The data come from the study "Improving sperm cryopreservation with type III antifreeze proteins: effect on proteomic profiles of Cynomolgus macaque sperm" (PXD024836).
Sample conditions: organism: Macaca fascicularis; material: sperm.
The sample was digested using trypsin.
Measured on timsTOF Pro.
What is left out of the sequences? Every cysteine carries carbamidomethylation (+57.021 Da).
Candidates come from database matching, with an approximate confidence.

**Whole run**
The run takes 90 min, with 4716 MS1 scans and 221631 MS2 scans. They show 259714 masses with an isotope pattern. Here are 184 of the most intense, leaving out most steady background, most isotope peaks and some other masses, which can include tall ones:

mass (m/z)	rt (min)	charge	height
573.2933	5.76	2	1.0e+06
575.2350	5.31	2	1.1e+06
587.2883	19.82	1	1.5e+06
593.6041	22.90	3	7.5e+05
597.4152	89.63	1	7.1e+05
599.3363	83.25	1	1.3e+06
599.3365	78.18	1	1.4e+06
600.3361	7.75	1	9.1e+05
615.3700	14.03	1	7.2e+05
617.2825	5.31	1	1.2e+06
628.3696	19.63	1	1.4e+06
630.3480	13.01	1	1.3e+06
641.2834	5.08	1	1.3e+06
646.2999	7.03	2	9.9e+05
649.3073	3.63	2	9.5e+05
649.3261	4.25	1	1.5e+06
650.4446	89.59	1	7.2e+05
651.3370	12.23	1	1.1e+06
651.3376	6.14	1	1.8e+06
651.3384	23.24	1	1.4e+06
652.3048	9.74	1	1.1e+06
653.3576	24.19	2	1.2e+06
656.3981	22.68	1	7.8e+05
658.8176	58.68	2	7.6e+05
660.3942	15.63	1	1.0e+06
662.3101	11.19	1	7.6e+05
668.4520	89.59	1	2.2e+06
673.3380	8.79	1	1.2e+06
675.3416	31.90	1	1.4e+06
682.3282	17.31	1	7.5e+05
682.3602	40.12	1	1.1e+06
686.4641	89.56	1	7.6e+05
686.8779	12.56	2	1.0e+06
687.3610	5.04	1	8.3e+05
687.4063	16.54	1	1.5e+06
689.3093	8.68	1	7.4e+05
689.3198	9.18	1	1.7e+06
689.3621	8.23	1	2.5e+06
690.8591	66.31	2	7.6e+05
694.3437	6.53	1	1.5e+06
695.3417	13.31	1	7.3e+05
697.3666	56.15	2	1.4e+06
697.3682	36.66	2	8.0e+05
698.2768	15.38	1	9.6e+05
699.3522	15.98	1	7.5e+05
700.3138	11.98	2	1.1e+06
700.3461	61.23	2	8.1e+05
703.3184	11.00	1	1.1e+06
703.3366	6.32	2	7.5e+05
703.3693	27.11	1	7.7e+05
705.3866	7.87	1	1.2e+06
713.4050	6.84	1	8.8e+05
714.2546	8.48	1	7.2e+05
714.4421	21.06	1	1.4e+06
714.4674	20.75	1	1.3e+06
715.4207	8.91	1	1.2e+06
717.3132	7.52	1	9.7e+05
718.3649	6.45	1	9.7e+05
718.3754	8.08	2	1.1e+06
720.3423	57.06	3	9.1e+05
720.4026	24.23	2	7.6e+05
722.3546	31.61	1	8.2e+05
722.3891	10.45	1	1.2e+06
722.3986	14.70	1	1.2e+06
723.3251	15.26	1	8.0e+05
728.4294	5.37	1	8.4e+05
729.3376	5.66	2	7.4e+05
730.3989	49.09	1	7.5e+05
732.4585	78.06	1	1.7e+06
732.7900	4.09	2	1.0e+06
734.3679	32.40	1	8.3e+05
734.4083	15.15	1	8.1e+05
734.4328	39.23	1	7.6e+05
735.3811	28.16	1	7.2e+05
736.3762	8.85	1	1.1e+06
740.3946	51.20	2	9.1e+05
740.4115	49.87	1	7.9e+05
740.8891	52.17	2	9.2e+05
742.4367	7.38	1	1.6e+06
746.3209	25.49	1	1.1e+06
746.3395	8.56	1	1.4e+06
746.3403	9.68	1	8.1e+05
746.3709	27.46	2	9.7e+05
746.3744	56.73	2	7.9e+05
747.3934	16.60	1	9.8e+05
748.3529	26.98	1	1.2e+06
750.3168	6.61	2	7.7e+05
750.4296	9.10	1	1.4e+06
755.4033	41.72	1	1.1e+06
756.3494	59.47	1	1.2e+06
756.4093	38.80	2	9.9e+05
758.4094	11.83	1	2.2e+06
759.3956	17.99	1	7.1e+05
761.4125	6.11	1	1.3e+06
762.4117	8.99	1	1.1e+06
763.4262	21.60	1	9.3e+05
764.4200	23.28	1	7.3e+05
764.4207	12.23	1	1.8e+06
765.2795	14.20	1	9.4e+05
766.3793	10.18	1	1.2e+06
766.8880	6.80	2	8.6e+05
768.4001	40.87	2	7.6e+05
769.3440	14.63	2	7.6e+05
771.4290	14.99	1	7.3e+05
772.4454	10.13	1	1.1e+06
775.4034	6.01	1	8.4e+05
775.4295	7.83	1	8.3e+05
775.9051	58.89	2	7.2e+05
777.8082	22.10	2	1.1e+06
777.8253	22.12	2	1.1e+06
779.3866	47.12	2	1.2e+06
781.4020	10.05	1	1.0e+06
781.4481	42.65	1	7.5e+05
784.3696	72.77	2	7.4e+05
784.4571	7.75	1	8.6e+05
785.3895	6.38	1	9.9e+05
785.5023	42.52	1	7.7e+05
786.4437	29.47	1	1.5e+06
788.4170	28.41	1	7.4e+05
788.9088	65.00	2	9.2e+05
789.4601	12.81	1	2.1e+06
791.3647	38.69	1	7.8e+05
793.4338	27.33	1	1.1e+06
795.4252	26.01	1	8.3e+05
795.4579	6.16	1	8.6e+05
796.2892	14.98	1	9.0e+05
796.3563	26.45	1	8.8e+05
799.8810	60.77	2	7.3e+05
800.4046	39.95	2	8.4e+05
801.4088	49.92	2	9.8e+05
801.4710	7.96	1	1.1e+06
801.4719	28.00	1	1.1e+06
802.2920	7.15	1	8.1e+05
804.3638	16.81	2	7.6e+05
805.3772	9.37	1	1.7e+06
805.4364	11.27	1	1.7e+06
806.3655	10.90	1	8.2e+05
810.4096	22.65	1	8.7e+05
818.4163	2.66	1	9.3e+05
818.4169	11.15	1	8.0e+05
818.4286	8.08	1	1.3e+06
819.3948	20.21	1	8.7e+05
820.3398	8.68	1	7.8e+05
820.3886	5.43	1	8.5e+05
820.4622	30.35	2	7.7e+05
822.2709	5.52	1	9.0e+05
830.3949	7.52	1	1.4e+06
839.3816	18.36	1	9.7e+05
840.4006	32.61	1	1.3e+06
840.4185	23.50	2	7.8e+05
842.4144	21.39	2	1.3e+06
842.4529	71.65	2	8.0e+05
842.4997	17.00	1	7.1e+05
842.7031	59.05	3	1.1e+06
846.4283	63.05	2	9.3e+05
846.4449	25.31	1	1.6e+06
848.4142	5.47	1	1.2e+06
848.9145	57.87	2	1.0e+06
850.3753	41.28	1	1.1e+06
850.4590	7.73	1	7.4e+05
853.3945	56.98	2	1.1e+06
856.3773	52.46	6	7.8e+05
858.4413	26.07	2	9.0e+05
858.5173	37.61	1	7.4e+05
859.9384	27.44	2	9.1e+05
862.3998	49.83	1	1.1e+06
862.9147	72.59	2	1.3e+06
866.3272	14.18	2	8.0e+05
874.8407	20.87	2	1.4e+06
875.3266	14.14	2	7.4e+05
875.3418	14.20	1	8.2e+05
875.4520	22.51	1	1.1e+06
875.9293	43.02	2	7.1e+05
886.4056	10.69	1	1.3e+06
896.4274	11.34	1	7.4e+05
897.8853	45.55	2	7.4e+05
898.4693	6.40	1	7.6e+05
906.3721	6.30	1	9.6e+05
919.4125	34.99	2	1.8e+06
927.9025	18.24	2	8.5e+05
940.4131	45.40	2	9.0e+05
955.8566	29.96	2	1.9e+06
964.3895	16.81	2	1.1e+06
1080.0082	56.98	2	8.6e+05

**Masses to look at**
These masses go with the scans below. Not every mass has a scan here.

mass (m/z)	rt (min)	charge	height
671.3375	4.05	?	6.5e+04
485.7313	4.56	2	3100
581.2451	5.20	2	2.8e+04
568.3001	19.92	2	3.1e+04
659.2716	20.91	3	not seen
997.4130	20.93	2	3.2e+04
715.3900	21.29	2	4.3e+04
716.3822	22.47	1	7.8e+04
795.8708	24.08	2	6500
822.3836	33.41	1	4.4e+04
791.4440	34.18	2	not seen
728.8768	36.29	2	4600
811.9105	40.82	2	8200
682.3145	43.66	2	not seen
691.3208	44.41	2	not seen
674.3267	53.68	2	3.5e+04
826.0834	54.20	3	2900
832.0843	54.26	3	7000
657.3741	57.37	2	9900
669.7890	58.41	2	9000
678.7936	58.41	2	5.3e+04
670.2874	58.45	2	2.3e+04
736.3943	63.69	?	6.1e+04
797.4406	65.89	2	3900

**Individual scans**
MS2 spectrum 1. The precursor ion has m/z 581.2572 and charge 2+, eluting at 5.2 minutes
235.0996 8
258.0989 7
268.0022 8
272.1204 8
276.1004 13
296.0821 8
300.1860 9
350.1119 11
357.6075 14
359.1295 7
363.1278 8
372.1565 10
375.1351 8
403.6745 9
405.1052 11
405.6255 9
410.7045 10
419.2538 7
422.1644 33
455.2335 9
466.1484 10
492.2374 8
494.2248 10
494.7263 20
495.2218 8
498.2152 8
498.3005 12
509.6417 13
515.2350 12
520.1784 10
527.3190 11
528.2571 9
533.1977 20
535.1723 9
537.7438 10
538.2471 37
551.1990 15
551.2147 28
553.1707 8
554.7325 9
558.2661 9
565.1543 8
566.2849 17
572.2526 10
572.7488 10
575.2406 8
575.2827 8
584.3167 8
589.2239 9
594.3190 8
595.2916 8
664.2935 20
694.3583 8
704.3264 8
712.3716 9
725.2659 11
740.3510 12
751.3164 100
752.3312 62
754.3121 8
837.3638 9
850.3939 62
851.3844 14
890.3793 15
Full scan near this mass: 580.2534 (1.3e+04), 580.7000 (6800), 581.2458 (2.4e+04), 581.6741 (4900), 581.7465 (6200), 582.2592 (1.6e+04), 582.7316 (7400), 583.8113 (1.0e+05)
Peaks accounted for: y3+ at 422.1644, y4+ at 551.2147, y5+ at 664.2935, y6+ at 751.3164, y7+ at 850.3939, y8++ at 494.2248, y9++ at 537.7438, b7+ at 740.3510, y4-H2O+ at 533.1977, parent-H2O++ at 572.2526, parent-NH3++ at 572.7488, int(ECD) at 405.1052
Possible identities:
#1 SSHVSLECDK: 98%

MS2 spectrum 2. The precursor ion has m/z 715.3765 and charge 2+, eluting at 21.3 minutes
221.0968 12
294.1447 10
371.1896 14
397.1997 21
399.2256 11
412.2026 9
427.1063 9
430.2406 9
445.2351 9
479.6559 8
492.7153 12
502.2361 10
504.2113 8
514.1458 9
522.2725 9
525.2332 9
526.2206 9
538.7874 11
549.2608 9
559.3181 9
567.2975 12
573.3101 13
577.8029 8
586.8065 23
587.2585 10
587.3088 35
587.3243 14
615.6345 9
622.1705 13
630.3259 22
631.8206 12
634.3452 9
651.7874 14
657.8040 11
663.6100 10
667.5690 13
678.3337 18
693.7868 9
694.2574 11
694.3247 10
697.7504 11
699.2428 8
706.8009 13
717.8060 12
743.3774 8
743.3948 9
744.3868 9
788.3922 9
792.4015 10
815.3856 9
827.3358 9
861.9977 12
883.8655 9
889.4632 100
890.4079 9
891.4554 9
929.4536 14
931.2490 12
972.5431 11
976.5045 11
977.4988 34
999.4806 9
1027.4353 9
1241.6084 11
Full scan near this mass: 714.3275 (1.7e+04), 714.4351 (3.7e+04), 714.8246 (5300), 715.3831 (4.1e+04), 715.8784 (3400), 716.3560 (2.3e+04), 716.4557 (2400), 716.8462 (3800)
Peaks accounted for: y3+ at 430.2406, y4+ at 567.2975, y6+ at 792.4015, y7+ at 889.4632, y7++ at 445.2351, y8+ at 976.5045, y10++ at 586.8065, y11++ at 630.3259, y5-NH3+ at 678.3337, y10-H2O++ at 577.8029, y11-H2O+ at 1241.6084, int(SPVS) at 371.1896
Possible identities:
#1 AVSPVSPPQHWPK: 99%

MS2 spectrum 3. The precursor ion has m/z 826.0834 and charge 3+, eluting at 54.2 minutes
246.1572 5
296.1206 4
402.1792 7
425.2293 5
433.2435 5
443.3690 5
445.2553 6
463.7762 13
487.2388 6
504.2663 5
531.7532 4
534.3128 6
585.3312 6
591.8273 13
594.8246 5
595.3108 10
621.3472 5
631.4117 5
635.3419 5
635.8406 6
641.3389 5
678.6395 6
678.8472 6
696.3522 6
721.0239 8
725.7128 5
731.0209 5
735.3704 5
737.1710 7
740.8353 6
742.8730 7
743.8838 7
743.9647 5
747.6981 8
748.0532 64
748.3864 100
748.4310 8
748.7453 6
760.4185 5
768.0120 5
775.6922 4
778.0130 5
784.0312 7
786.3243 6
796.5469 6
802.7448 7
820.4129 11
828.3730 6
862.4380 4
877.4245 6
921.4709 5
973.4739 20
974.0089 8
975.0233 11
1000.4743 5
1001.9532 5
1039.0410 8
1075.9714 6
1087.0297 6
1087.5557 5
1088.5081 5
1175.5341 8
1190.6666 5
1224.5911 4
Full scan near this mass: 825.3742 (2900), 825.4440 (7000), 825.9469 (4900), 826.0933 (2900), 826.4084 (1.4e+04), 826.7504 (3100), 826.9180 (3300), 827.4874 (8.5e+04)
Peaks accounted for: y4+ at 504.2663, y9+ at 973.4739, y9++ at 487.2388, y11+ at 1175.5341, y14++ at 742.8730, y18++ at 974.0089, y21+++ at 748.0532, b11++ at 594.8246, parent-NH3+++ at 820.4129, y21+++ isotope at 748.3864
Possible identities:
#1 AYS[Dehydrated]PELIVHPVLDSPSAVDEVEK: 20%
#2 AYSPE[Dehydrated]LIVHPVLDSPSAVDEVEK: 15%
The peaks do not settle the modification site.

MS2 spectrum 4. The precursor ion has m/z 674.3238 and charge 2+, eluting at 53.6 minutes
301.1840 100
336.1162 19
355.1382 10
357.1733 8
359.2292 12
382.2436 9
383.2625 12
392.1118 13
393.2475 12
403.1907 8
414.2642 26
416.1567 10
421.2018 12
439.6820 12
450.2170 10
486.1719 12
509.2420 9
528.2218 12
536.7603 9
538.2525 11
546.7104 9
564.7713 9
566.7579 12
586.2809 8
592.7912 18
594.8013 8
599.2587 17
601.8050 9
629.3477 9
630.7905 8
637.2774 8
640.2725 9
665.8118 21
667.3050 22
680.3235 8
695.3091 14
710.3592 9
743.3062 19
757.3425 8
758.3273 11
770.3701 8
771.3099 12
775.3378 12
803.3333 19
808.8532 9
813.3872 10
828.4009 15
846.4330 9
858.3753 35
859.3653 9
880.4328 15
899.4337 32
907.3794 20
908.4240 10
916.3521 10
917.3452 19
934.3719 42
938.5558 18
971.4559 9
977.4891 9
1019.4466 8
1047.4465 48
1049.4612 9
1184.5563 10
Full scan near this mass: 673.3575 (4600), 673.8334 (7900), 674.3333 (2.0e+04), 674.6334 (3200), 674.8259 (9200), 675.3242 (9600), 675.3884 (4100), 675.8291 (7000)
Peaks accounted for: y3+ at 301.1840, y4+ at 414.2642, y7+ at 828.4009, y8+ at 899.4337, y8++ at 450.2170, y11+ at 1184.5563, y11++ at 592.7912, b3+ at 336.1162, b7+ at 803.3333, b8+ at 934.3719, b9+ at 1047.4465, b8-H2O+ at 916.3521, b8-NH3+ at 917.3452, a7+ at 775.3378, parent-NH3++ at 665.8118, int(AN[Ammonia-loss]W) at 355.1382, int(GDLA) at 357.1733, int(AN[Ammonia-loss]WM) at 486.1719, int(N[Ammonia-loss]WMI) at 528.2218
Possible identities:
#1 YGDLAN[Ammonia-loss]WMIPGK: 40%

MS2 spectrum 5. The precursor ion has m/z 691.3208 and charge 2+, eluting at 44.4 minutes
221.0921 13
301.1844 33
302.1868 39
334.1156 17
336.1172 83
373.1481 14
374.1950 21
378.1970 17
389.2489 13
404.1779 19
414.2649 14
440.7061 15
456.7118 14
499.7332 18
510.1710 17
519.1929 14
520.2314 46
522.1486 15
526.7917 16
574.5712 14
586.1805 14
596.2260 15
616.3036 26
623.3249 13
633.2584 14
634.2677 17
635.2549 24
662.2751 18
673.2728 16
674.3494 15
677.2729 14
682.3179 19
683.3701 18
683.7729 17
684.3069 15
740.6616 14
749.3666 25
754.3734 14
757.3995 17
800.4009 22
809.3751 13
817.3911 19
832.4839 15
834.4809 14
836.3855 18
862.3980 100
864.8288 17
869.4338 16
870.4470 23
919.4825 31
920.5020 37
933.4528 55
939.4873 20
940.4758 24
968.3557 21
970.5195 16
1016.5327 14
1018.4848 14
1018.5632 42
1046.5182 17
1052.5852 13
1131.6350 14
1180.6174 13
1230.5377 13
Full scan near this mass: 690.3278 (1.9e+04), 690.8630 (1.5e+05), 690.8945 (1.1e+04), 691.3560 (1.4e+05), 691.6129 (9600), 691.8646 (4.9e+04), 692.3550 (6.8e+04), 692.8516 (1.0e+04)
Peaks accounted for: y3+ at 301.1844, y4+ at 414.2649, y6++ at 374.1950, y7+ at 862.3980, y8+ at 933.4528, y9+ at 1046.5182, b2+ at 221.0921, b3+ at 336.1172, b5+ at 520.2314, b6+ at 635.2549, b8+ at 968.3557, parent-H2O++ at 682.3179, int(AN[Deamidated]W) at 373.1481
Possible identities:
#1 YGDLAN[Deamidated]WM[Oxidation]IPGK: 98%

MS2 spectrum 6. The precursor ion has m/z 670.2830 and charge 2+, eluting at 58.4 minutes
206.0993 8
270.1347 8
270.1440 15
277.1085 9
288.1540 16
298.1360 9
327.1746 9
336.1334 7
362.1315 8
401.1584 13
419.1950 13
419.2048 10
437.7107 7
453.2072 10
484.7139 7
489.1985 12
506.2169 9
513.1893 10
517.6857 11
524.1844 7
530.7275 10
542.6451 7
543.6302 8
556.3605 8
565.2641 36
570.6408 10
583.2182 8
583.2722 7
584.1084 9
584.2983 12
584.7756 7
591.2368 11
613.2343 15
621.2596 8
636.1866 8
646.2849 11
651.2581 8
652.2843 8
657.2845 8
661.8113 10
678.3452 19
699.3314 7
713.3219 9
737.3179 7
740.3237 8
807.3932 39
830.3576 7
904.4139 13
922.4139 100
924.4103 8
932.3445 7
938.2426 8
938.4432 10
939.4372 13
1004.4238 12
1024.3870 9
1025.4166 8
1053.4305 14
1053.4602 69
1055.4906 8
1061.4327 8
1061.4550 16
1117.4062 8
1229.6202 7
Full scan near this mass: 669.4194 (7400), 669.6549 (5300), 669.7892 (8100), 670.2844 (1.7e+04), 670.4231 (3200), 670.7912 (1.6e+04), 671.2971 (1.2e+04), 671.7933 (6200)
Peaks accounted for: y6+ at 584.2983, y7+ at 699.3314, y8+ at 830.3576, y10+ at 1004.4238, y11+ at 1061.4550, b3+ at 336.1334
Possible identities:
#1 MFGSSMDLGN[Ammonia-loss]LGQ: 20%
#2 MFGSSMDLGNLGQ[Ammonia-loss]: 15%
The peaks do not settle the modification site.

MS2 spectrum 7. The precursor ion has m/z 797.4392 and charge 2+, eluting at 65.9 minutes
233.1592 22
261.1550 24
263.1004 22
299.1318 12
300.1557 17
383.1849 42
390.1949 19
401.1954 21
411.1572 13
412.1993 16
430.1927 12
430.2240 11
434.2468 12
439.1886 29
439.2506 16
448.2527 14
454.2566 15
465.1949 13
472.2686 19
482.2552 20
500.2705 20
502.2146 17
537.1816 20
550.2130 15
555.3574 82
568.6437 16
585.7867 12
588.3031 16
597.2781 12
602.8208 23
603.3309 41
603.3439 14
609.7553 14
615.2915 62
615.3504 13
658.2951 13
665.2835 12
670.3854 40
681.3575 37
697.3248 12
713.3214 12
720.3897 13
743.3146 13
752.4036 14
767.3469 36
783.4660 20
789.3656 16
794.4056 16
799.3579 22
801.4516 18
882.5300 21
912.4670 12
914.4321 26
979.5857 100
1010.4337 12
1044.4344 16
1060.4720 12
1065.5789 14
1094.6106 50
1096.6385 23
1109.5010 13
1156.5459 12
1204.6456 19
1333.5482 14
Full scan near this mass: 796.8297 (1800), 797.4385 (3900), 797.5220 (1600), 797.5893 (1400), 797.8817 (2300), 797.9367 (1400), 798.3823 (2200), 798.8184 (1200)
Peaks accounted for: y5+ at 555.3574, y6+ at 670.3854, y7+ at 783.4660, y8+ at 882.5300, y9+ at 979.5857, y10+ at 1094.6106, b3+ at 300.1557, b4+ at 401.1954, b5+ at 500.2705, b6+ at 615.2915, b4-H2O+ at 383.1849, b5-H2O+ at 482.2552, b6-H2O+ at 597.2781, int(LDPL) at 439.2506
Possible identities:
#1 IGETVDPVLDPLLGR: 99%

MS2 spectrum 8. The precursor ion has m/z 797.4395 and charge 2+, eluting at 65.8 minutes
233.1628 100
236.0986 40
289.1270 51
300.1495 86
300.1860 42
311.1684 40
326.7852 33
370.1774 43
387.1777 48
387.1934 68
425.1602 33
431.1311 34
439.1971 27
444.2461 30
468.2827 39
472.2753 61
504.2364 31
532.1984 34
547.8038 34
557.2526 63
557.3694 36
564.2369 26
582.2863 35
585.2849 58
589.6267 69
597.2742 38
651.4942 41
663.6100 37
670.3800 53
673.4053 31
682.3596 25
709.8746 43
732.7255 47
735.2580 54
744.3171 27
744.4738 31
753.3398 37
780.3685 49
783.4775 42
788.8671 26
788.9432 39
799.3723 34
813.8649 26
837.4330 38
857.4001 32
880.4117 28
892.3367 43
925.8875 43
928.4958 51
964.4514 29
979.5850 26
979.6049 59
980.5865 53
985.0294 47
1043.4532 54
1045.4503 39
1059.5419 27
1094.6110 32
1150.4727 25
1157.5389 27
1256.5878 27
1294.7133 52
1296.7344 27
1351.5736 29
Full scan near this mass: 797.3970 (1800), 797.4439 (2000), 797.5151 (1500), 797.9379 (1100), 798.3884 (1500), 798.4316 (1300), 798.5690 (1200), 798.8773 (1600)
Peaks accounted for: y6+ at 670.3800, y7+ at 783.4775, y9+ at 979.5850, y10+ at 1094.6110, y10++ at 547.8038, y12+ at 1294.7133, b3+ at 300.1495, b6-H2O+ at 597.2742, parent-NH3++ at 788.9432
Possible identities:
#1 IGETVDPVLDPLLGR: 50%

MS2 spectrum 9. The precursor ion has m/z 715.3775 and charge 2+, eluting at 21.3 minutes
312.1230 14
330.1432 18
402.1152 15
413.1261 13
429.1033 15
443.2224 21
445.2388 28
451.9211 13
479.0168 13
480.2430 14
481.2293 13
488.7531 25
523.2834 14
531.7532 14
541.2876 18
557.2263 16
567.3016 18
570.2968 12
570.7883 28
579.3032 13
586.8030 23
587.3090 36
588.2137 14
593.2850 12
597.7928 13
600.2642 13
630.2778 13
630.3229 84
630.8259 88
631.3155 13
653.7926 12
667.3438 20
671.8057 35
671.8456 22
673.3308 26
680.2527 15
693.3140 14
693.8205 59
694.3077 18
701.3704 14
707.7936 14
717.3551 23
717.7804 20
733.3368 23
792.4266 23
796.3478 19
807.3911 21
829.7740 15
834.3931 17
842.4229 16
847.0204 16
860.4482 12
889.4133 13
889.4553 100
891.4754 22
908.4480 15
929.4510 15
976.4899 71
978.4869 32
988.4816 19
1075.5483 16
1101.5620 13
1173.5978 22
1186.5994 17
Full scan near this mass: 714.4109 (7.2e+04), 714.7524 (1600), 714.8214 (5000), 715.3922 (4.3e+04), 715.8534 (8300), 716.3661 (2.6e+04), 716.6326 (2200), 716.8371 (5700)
Same precursor as scan 2 and at about the same time. The peaks in common include scan 2's y4+, y7+, y7++, y8+, y10++ and y11++.
Peaks accounted for: y4+ at 567.3016, y6+ at 792.4266, y7+ at 889.4553, y7++ at 445.2388, y8+ at 976.4899, y8++ at 488.7531, y9+ at 1075.5483, y10++ at 586.8030, y11++ at 630.3229, b6+ at 541.2876, b11+ at 1186.5994, y8-NH3++ at 480.2430, b6-H2O+ at 523.2834, y11++ isotope at 630.8259
Possible identities:
#1 AVSPVSPPQHWPK: 99%

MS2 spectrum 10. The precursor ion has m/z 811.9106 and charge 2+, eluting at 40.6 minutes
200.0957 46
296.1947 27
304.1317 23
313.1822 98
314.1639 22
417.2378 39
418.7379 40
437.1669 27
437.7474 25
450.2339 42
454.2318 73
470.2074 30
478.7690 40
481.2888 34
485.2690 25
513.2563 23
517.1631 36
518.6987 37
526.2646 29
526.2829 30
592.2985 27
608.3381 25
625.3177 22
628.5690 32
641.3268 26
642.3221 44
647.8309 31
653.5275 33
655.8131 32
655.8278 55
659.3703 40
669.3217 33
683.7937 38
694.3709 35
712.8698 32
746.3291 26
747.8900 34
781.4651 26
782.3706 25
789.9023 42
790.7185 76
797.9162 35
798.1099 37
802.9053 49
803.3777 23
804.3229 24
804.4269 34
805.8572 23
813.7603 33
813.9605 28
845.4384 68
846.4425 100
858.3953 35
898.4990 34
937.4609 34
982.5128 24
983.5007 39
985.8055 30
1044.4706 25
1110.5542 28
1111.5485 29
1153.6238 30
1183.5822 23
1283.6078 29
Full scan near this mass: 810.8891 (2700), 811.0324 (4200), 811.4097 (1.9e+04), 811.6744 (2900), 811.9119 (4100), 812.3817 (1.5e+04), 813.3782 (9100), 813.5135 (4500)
Peaks accounted for: y3+ at 417.2378, y5+ at 659.3703, y6+ at 845.4384, y7+ at 982.5128, y8+ at 1110.5542, y10++ at 655.8278, b3+ at 313.1822, b5+ at 513.2563, b6+ at 641.3268, a5+ at 485.2690, parent-H2O++ at 802.9053, y8+ isotope at 1111.5485
Possible identities:
#1 AQLEAQHWLELER: 99%

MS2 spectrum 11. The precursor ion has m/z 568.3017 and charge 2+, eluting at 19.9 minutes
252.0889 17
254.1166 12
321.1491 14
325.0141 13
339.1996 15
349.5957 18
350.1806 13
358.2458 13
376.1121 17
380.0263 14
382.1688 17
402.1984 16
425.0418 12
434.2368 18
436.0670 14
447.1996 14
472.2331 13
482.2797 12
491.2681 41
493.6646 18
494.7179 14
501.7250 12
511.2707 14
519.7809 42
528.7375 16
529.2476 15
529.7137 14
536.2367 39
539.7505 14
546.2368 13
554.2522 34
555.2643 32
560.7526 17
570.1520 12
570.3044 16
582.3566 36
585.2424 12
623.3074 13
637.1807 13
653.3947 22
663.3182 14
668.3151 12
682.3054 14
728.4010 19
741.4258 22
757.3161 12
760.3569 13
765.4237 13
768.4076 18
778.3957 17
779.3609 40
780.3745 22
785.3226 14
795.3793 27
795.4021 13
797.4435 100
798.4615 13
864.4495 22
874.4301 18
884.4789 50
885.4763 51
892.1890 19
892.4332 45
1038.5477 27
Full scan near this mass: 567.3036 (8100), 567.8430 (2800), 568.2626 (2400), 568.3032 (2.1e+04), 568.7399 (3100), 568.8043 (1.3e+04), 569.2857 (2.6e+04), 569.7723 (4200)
Peaks accounted for: y5+ at 582.3566, y6+ at 653.3947, y8+ at 797.4435, y9+ at 884.4789, y10++ at 491.2681, y11+ at 1038.5477, y11++ at 519.7809, b7+ at 554.2522, b9+ at 779.3609, b10+ at 892.4332, y11-NH3++ at 511.2707, b4-H2O+ at 321.1491, b7-H2O+ at 536.2367, b10-H2O+ at 874.4301, a10+ at 864.4495, int(PQL) at 339.1996, y9+ isotope at 885.4763
Possible identities:
#1 PGPSGSAPQLPK: 99%

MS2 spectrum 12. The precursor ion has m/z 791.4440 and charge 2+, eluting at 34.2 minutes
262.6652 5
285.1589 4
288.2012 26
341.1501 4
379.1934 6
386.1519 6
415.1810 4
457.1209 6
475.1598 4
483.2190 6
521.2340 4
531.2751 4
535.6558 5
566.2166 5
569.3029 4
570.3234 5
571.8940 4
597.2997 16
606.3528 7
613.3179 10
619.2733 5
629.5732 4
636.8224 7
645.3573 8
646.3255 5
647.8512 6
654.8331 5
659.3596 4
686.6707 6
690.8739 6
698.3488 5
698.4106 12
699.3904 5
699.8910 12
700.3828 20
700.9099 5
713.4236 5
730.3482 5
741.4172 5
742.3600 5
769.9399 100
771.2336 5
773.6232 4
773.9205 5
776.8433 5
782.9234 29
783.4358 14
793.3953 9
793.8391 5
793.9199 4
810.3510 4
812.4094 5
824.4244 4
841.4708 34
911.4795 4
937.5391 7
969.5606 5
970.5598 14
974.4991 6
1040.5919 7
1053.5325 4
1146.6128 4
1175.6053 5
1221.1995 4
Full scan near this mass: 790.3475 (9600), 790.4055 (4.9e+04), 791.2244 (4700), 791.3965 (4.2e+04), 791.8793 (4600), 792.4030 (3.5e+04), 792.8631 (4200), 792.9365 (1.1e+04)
Peaks accounted for: y2+ at 288.2012, y5+ at 645.3573, y7+ at 841.4708, y8+ at 969.5606, y9+ at 1040.5919, y10++ at 606.3528, y12++ at 699.3904, b6+ at 613.3179, b7+ at 741.4172, b9+ at 937.5391, b12++ at 647.8512, y12-NH3++ at 690.8739, a7+ at 713.4236, parent-NH3++ at 782.9234
Possible identities:
#1 ALGEK[Carbamyl]AKPVLEDLR: 40%

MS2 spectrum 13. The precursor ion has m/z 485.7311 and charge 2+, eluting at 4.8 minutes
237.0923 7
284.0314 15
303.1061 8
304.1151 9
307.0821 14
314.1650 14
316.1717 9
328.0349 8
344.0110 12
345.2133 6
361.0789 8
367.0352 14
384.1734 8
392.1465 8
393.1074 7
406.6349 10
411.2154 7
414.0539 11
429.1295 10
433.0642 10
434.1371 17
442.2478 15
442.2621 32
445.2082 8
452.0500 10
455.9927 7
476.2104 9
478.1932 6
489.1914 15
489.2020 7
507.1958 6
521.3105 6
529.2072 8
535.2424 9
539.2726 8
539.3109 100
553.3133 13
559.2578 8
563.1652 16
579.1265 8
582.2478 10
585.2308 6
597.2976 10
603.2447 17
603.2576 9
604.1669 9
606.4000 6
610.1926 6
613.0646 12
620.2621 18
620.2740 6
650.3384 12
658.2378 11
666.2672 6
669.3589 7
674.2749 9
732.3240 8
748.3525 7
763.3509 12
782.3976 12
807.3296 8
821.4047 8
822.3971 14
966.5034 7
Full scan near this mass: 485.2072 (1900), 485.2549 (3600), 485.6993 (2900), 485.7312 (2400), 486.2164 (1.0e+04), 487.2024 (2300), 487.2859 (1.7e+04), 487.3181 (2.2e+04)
Peaks accounted for: y3+ at 345.2133, y4+ at 442.2621, y5+ at 539.3109, y7+ at 782.3976, b3+ at 303.1061, b5+ at 529.2072, y5-H2O+ at 521.3105, y6-H2O+ at 650.3384, y8-H2O+ at 821.4047, y8-NH3+ at 822.3971, y8-H2O++ at 411.2154, b8-NH3+ at 807.3296
Possible identities:
#1 MGNEPPPTK: 98%

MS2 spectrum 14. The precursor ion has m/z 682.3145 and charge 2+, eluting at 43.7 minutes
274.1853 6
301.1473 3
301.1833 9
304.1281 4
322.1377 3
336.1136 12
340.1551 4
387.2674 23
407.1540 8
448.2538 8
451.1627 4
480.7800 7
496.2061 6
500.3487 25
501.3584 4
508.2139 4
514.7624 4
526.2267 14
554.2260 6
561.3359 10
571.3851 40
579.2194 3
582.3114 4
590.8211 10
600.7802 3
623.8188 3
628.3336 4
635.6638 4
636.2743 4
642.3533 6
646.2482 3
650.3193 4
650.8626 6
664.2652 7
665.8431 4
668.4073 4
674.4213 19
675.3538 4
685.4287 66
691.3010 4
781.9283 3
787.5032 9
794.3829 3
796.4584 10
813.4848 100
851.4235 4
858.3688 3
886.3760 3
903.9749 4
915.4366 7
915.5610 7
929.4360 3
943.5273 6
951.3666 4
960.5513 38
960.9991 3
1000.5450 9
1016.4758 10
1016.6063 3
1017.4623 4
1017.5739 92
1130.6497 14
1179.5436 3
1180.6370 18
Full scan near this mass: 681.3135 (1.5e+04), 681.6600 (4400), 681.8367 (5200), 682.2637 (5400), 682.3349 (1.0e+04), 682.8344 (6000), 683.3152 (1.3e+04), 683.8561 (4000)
Peaks accounted for: no ion series assigned
Possible identities: not identified

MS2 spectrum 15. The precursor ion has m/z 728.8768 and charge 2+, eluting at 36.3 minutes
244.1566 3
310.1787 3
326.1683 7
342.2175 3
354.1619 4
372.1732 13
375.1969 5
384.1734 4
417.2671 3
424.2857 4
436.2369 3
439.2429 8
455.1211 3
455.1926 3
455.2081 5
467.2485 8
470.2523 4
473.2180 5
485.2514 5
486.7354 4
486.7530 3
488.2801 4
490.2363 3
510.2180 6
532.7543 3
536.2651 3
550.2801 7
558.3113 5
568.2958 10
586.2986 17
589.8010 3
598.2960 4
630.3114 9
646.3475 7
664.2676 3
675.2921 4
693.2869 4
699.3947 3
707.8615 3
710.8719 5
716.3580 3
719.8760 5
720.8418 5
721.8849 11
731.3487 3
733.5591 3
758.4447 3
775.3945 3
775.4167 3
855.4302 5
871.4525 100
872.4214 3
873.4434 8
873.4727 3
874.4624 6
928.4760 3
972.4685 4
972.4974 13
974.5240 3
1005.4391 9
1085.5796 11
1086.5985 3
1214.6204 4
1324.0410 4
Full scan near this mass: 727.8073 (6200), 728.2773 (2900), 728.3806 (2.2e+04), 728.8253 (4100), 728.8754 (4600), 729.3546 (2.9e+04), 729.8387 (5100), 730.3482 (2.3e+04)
Peaks accounted for: y3+ at 375.1969, y4+ at 488.2801, y6+ at 646.3475, y8+ at 871.4525, y8++ at 436.2369, y9+ at 972.4974, y9++ at 486.7530, y10+ at 1085.5796, y11+ at 1214.6204, b3+ at 372.1732, b4+ at 485.2514, b5+ at 586.2986, b3-H2O+ at 354.1619, b4-H2O+ at 467.2485, b5-H2O+ at 568.2958, parent-H2O++ at 719.8760
Possible identities:
#1 ELELTPQGTLAER: 99%

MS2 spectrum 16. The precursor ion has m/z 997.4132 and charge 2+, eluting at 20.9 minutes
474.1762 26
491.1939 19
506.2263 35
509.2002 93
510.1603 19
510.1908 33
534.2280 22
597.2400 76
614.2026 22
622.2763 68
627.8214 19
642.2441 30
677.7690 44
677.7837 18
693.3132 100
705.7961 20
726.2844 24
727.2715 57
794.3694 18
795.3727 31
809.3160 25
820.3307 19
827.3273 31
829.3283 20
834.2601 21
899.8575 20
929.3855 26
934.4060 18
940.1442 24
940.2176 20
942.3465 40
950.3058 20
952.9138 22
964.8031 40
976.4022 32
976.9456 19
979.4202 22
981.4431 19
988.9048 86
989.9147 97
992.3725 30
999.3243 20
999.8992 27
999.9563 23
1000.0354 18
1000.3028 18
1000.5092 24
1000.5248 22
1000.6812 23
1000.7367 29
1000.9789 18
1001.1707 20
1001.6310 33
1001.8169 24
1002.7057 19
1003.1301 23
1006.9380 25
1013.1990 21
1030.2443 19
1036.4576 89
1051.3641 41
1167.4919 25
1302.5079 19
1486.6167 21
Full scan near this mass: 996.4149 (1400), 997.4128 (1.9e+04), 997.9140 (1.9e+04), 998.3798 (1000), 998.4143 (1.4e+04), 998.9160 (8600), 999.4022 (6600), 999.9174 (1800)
Peaks accounted for: y4+ at 509.2002, y5+ at 622.2763, y6+ at 693.3132, y7+ at 794.3694, y10+ at 1036.4576, y11+ at 1167.4919, b5+ at 597.2400, b6+ at 726.2844, b7+ at 827.3273, y4-H2O+ at 491.1939, b7-H2O+ at 809.3160, b12-H2O++ at 642.2441, b13-H2O++ at 677.7837, parent-NH3++ at 988.9048
Possible identities:
#1 HLDACETMGNATAICSDK: 90%

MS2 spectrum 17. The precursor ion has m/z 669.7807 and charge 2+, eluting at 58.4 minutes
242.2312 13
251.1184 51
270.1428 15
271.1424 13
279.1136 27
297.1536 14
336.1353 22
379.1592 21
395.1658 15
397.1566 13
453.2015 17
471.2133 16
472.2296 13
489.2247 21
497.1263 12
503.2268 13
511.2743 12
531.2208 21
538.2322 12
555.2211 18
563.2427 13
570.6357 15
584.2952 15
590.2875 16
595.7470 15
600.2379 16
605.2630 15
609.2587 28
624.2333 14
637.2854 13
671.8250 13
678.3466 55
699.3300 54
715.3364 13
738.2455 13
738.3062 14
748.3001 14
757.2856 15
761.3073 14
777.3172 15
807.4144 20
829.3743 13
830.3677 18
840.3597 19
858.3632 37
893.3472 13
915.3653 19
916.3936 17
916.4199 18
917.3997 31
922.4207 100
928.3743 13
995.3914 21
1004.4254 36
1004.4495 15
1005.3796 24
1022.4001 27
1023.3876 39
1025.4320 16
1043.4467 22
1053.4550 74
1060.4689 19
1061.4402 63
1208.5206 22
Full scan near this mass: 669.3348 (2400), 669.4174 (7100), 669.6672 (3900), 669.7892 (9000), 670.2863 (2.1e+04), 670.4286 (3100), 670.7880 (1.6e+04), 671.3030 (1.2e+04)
Peaks accounted for: y9+ at 916.4199, y11+ at 1060.4689, b2+ at 279.1136, b3+ at 336.1353, b7+ at 738.2455, b10+ at 1022.4001, y5-NH3+ at 471.2133, y6-NH3+ at 584.2952, y7-NH3+ at 699.3300, y8-H2O+ at 829.3743, y8-NH3+ at 830.3677, y11-NH3+ at 1043.4467, b10-NH3+ at 1005.3796, a2+ at 251.1184
Possible identities:
#1 MFGSS[Dehydrated]MDLGNLGQ: 35%
#2 MFGSSMD[Dehydrated]LGNLGQ: 30%
#3 MFGS[Dehydrated]SMDLGNLGQ: 25%
The peaks do not settle the modification site.

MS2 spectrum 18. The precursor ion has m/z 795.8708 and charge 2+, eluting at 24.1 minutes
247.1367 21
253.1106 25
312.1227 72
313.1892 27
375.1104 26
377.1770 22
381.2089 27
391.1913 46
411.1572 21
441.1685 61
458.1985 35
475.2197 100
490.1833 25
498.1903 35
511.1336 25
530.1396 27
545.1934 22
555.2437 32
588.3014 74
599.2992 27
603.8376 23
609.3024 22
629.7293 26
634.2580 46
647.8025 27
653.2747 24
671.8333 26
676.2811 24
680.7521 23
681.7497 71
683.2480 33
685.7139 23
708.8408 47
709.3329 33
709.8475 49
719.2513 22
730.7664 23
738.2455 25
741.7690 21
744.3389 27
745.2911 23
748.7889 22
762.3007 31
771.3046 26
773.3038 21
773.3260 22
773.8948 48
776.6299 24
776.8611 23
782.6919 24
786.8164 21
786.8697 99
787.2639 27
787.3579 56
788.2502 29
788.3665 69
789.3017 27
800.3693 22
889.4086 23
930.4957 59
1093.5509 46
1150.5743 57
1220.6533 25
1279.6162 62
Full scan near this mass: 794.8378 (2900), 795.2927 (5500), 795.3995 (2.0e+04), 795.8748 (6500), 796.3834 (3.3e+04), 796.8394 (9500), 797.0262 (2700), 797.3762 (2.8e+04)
Peaks accounted for: y4+ at 475.2197, y5+ at 588.3014, y8+ at 930.4957, y9+ at 1093.5509, y10+ at 1150.5743, y11+ at 1279.6162, y12++ at 708.8408, b3+ at 312.1227, b4+ at 441.1685, b5+ at 498.1903, b7+ at 762.3007, y4-NH3+ at 458.1985, parent-H2O++ at 786.8697, parent-NH3++ at 787.3579, int(SHEG) at 411.1572
Possible identities:
#1 SSHEGYTQIIANDR: 99%

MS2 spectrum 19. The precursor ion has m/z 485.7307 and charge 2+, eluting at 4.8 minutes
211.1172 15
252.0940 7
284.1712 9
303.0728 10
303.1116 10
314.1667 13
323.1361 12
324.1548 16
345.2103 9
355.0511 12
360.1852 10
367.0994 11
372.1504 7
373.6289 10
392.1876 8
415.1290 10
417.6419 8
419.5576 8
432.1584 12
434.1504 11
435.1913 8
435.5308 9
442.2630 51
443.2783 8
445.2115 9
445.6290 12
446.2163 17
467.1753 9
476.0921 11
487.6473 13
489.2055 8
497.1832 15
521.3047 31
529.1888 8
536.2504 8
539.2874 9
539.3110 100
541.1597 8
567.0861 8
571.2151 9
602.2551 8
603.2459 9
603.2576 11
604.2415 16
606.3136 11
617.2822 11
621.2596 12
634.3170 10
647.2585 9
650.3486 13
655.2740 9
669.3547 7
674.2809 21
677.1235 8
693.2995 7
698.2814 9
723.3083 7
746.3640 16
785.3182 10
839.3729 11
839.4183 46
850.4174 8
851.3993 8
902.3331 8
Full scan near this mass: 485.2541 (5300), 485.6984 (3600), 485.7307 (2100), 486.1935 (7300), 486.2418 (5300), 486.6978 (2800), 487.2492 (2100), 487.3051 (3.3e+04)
Same precursor as scan 13 and at about the same time. The peaks in common include scan 13's b3+, y3+, y4+ and y5+.
Peaks accounted for: y3+ at 345.2103, y4+ at 442.2630, y5+ at 539.3110, y8+ at 839.4183, b3+ at 303.1116, b4+ at 432.1584, b7+ at 723.3083, y5-H2O+ at 521.3047, y6-H2O+ at 650.3486, b4-NH3+ at 415.1290, int(EPP) at 324.1548
Possible identities:
#1 MGNEPPPTK: 99%

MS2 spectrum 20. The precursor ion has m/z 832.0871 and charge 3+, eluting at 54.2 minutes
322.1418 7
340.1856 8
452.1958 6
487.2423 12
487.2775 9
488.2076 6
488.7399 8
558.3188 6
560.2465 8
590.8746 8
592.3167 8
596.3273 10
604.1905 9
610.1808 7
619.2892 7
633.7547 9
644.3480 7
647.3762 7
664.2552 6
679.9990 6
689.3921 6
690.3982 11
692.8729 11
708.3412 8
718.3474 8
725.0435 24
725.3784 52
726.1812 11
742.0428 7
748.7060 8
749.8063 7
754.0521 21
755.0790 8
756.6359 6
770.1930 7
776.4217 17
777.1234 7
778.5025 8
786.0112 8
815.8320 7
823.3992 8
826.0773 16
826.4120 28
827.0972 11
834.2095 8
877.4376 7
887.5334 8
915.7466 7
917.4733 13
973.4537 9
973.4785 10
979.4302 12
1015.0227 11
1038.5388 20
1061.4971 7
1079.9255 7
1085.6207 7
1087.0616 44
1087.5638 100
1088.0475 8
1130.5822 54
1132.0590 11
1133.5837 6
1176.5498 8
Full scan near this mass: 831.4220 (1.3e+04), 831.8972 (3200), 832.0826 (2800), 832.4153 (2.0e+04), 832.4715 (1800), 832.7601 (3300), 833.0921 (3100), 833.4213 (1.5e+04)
Peaks accounted for: y5+ at 619.2892, y9+ at 973.4785, y9++ at 487.2423, y17++ at 917.4733, y19++ at 1038.5388, y20++ at 1087.0616, y20+++ at 725.0435, y21++ at 1130.5822, y21+++ at 754.0521, parent-NH3+++ at 826.4120, int(PEL) at 340.1856, int(PELIVH) at 689.3921, y20+++ isotope at 725.3784, y20++ isotope at 1087.5638
Possible identities:
#1 AYSPELIVHPVLDSPSAVDEVEK: 90%

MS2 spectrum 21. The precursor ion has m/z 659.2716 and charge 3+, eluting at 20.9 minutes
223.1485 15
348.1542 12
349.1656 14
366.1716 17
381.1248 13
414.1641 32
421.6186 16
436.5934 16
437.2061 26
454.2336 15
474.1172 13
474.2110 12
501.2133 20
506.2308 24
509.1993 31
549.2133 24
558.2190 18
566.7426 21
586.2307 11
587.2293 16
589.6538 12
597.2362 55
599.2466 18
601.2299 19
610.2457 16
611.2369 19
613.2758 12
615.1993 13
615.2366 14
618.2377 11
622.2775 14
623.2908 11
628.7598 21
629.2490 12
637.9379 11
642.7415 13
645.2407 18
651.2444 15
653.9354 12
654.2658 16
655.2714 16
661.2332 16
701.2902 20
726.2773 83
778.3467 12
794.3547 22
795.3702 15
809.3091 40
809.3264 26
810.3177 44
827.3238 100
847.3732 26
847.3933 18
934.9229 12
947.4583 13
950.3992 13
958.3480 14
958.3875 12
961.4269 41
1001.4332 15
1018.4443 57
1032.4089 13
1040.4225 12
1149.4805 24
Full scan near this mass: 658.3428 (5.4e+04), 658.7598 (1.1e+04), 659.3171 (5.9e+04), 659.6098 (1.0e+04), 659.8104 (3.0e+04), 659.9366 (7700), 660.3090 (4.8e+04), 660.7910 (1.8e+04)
Relative to scan 16, the neutral mass is about 18.02 Da lighter. Recurring here: scan 16's b5+, b6+, b7+, y4+ and y5+. Shifted by that mass: scan 16's y10+ to 1018.4443, y11+ to 1149.4805.
Peaks accounted for: y3+ at 349.1656, y4+ at 509.1993, y5+ at 622.2775, y8+ at 847.3933, y9+ at 961.4269, y10+ at 1018.4443, y11+ at 1149.4805, b3+ at 366.1716, b4+ at 437.2061, b5+ at 597.2362, b6+ at 726.2773, b7+ at 827.3238, b7++ at 414.1641, b8+ at 958.3480, y10-NH3+ at 1001.4332, y10-NH3++ at 501.2133, y11-NH3++ at 566.7426, b7-H2O+ at 809.3264, a2+ at 223.1485
Possible identities:
#1 HLDACETMGNAT[Dehydrated]AICSDK: 60%

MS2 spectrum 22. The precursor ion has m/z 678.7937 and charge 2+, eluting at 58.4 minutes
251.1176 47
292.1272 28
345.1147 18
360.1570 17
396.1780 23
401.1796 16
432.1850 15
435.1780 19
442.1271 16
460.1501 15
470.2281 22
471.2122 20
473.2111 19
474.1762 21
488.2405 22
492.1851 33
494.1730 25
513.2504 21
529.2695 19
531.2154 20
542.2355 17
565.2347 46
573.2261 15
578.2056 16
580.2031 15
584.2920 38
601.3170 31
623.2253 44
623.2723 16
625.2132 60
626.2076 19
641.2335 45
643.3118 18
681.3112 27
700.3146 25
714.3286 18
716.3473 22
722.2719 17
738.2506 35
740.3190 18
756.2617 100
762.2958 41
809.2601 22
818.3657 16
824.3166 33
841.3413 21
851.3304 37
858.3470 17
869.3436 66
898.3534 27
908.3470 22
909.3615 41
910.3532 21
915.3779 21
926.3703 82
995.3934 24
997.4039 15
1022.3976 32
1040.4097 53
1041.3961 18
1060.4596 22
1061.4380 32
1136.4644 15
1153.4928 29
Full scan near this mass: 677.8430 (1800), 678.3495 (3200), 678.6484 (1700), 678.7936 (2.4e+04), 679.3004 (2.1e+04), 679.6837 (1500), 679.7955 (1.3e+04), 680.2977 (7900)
Peaks accounted for: y5+ at 488.2405, y6+ at 601.3170, y7+ at 716.3473, b6+ at 641.2335, b7+ at 756.2617, b8+ at 869.3436, b9+ at 926.3703, b10+ at 1040.4097, b11+ at 1153.4928, y5-NH3+ at 471.2122, y6-NH3+ at 584.2920, y11-H2O+ at 1060.4596, y11-NH3+ at 1061.4380, b5-H2O+ at 492.1851, b6-H2O+ at 623.2253, b7-H2O+ at 738.2506, b8-H2O+ at 851.3304, b9-H2O+ at 908.3470, b10-H2O+ at 1022.3976, b11-NH3+ at 1136.4644, a2+ at 251.1176, int(FGS) at 292.1272, int(MDL) at 360.1570
Possible identities:
#1 MFGSSMDLGNLGQ: 99%

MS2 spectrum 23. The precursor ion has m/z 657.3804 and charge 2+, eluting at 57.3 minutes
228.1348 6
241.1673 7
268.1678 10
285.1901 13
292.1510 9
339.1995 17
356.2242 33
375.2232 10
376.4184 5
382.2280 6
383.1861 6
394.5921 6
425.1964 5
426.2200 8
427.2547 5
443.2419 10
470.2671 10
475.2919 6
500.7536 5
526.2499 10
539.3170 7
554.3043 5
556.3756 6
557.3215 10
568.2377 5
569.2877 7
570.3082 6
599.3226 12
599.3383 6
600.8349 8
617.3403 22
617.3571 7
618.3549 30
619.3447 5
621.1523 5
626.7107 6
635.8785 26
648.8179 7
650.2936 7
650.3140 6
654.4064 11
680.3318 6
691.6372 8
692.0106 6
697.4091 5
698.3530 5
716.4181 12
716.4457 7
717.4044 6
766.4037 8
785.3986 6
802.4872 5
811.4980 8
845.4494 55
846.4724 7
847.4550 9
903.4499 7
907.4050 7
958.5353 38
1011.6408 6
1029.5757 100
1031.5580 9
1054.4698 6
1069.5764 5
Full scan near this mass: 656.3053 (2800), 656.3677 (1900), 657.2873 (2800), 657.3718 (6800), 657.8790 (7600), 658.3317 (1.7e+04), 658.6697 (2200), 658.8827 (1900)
Peaks accounted for: y3+ at 375.2232, y5+ at 617.3571, y6+ at 716.4181, y7+ at 845.4494, y8+ at 958.5353, y9+ at 1029.5757, y10++ at 600.8349, b2+ at 285.1901, b3+ at 356.2242, b6+ at 697.4091, b8++ at 470.2671, y5-H2O+ at 599.3383, b2-NH3+ at 268.1678, b3-NH3+ at 339.1995
Possible identities:
#1 IK[Carbamyl]ALEVLEEVK: 90%

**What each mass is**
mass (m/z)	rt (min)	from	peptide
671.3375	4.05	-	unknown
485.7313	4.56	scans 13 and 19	MGNEPPPTK
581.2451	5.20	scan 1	SSHVSLECDK
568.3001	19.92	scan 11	PGPSGSAPQLPK
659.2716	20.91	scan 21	HLDACETMGNAT[Dehydrated]AICSDK (uncertain)
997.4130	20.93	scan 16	HLDACETMGNATAICSDK
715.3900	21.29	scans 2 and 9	AVSPVSPPQHWPK
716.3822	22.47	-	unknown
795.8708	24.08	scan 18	SSHEGYTQIIANDR
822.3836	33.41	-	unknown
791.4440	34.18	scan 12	ALGEK[Carbamyl]AKPVLEDLR (only a guess)
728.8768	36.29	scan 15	ELELTPQGTLAER
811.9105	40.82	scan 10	AQLEAQHWLELER
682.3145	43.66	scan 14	unknown
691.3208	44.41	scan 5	YGDLAN[Deamidated]WM[Oxidation]IPGK
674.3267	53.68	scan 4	YGDLAN[Ammonia-loss]WMIPGK (only a guess)
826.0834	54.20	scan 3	AYS[Dehydrated]PELIVHPVLDSPSAVDEVEK (only a guess)
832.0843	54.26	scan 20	AYSPELIVHPVLDSPSAVDEVEK
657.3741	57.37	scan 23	IK[Carbamyl]ALEVLEEVK
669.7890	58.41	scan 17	MFGSS[Dehydrated]MDLGNLGQ (site uncertain)
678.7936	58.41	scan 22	MFGSSMDLGNLGQ
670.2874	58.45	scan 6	MFGSSMDLGN[Ammonia-loss]LGQ (only a guess)
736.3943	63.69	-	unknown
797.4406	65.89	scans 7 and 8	IGETVDPVLDPLLGR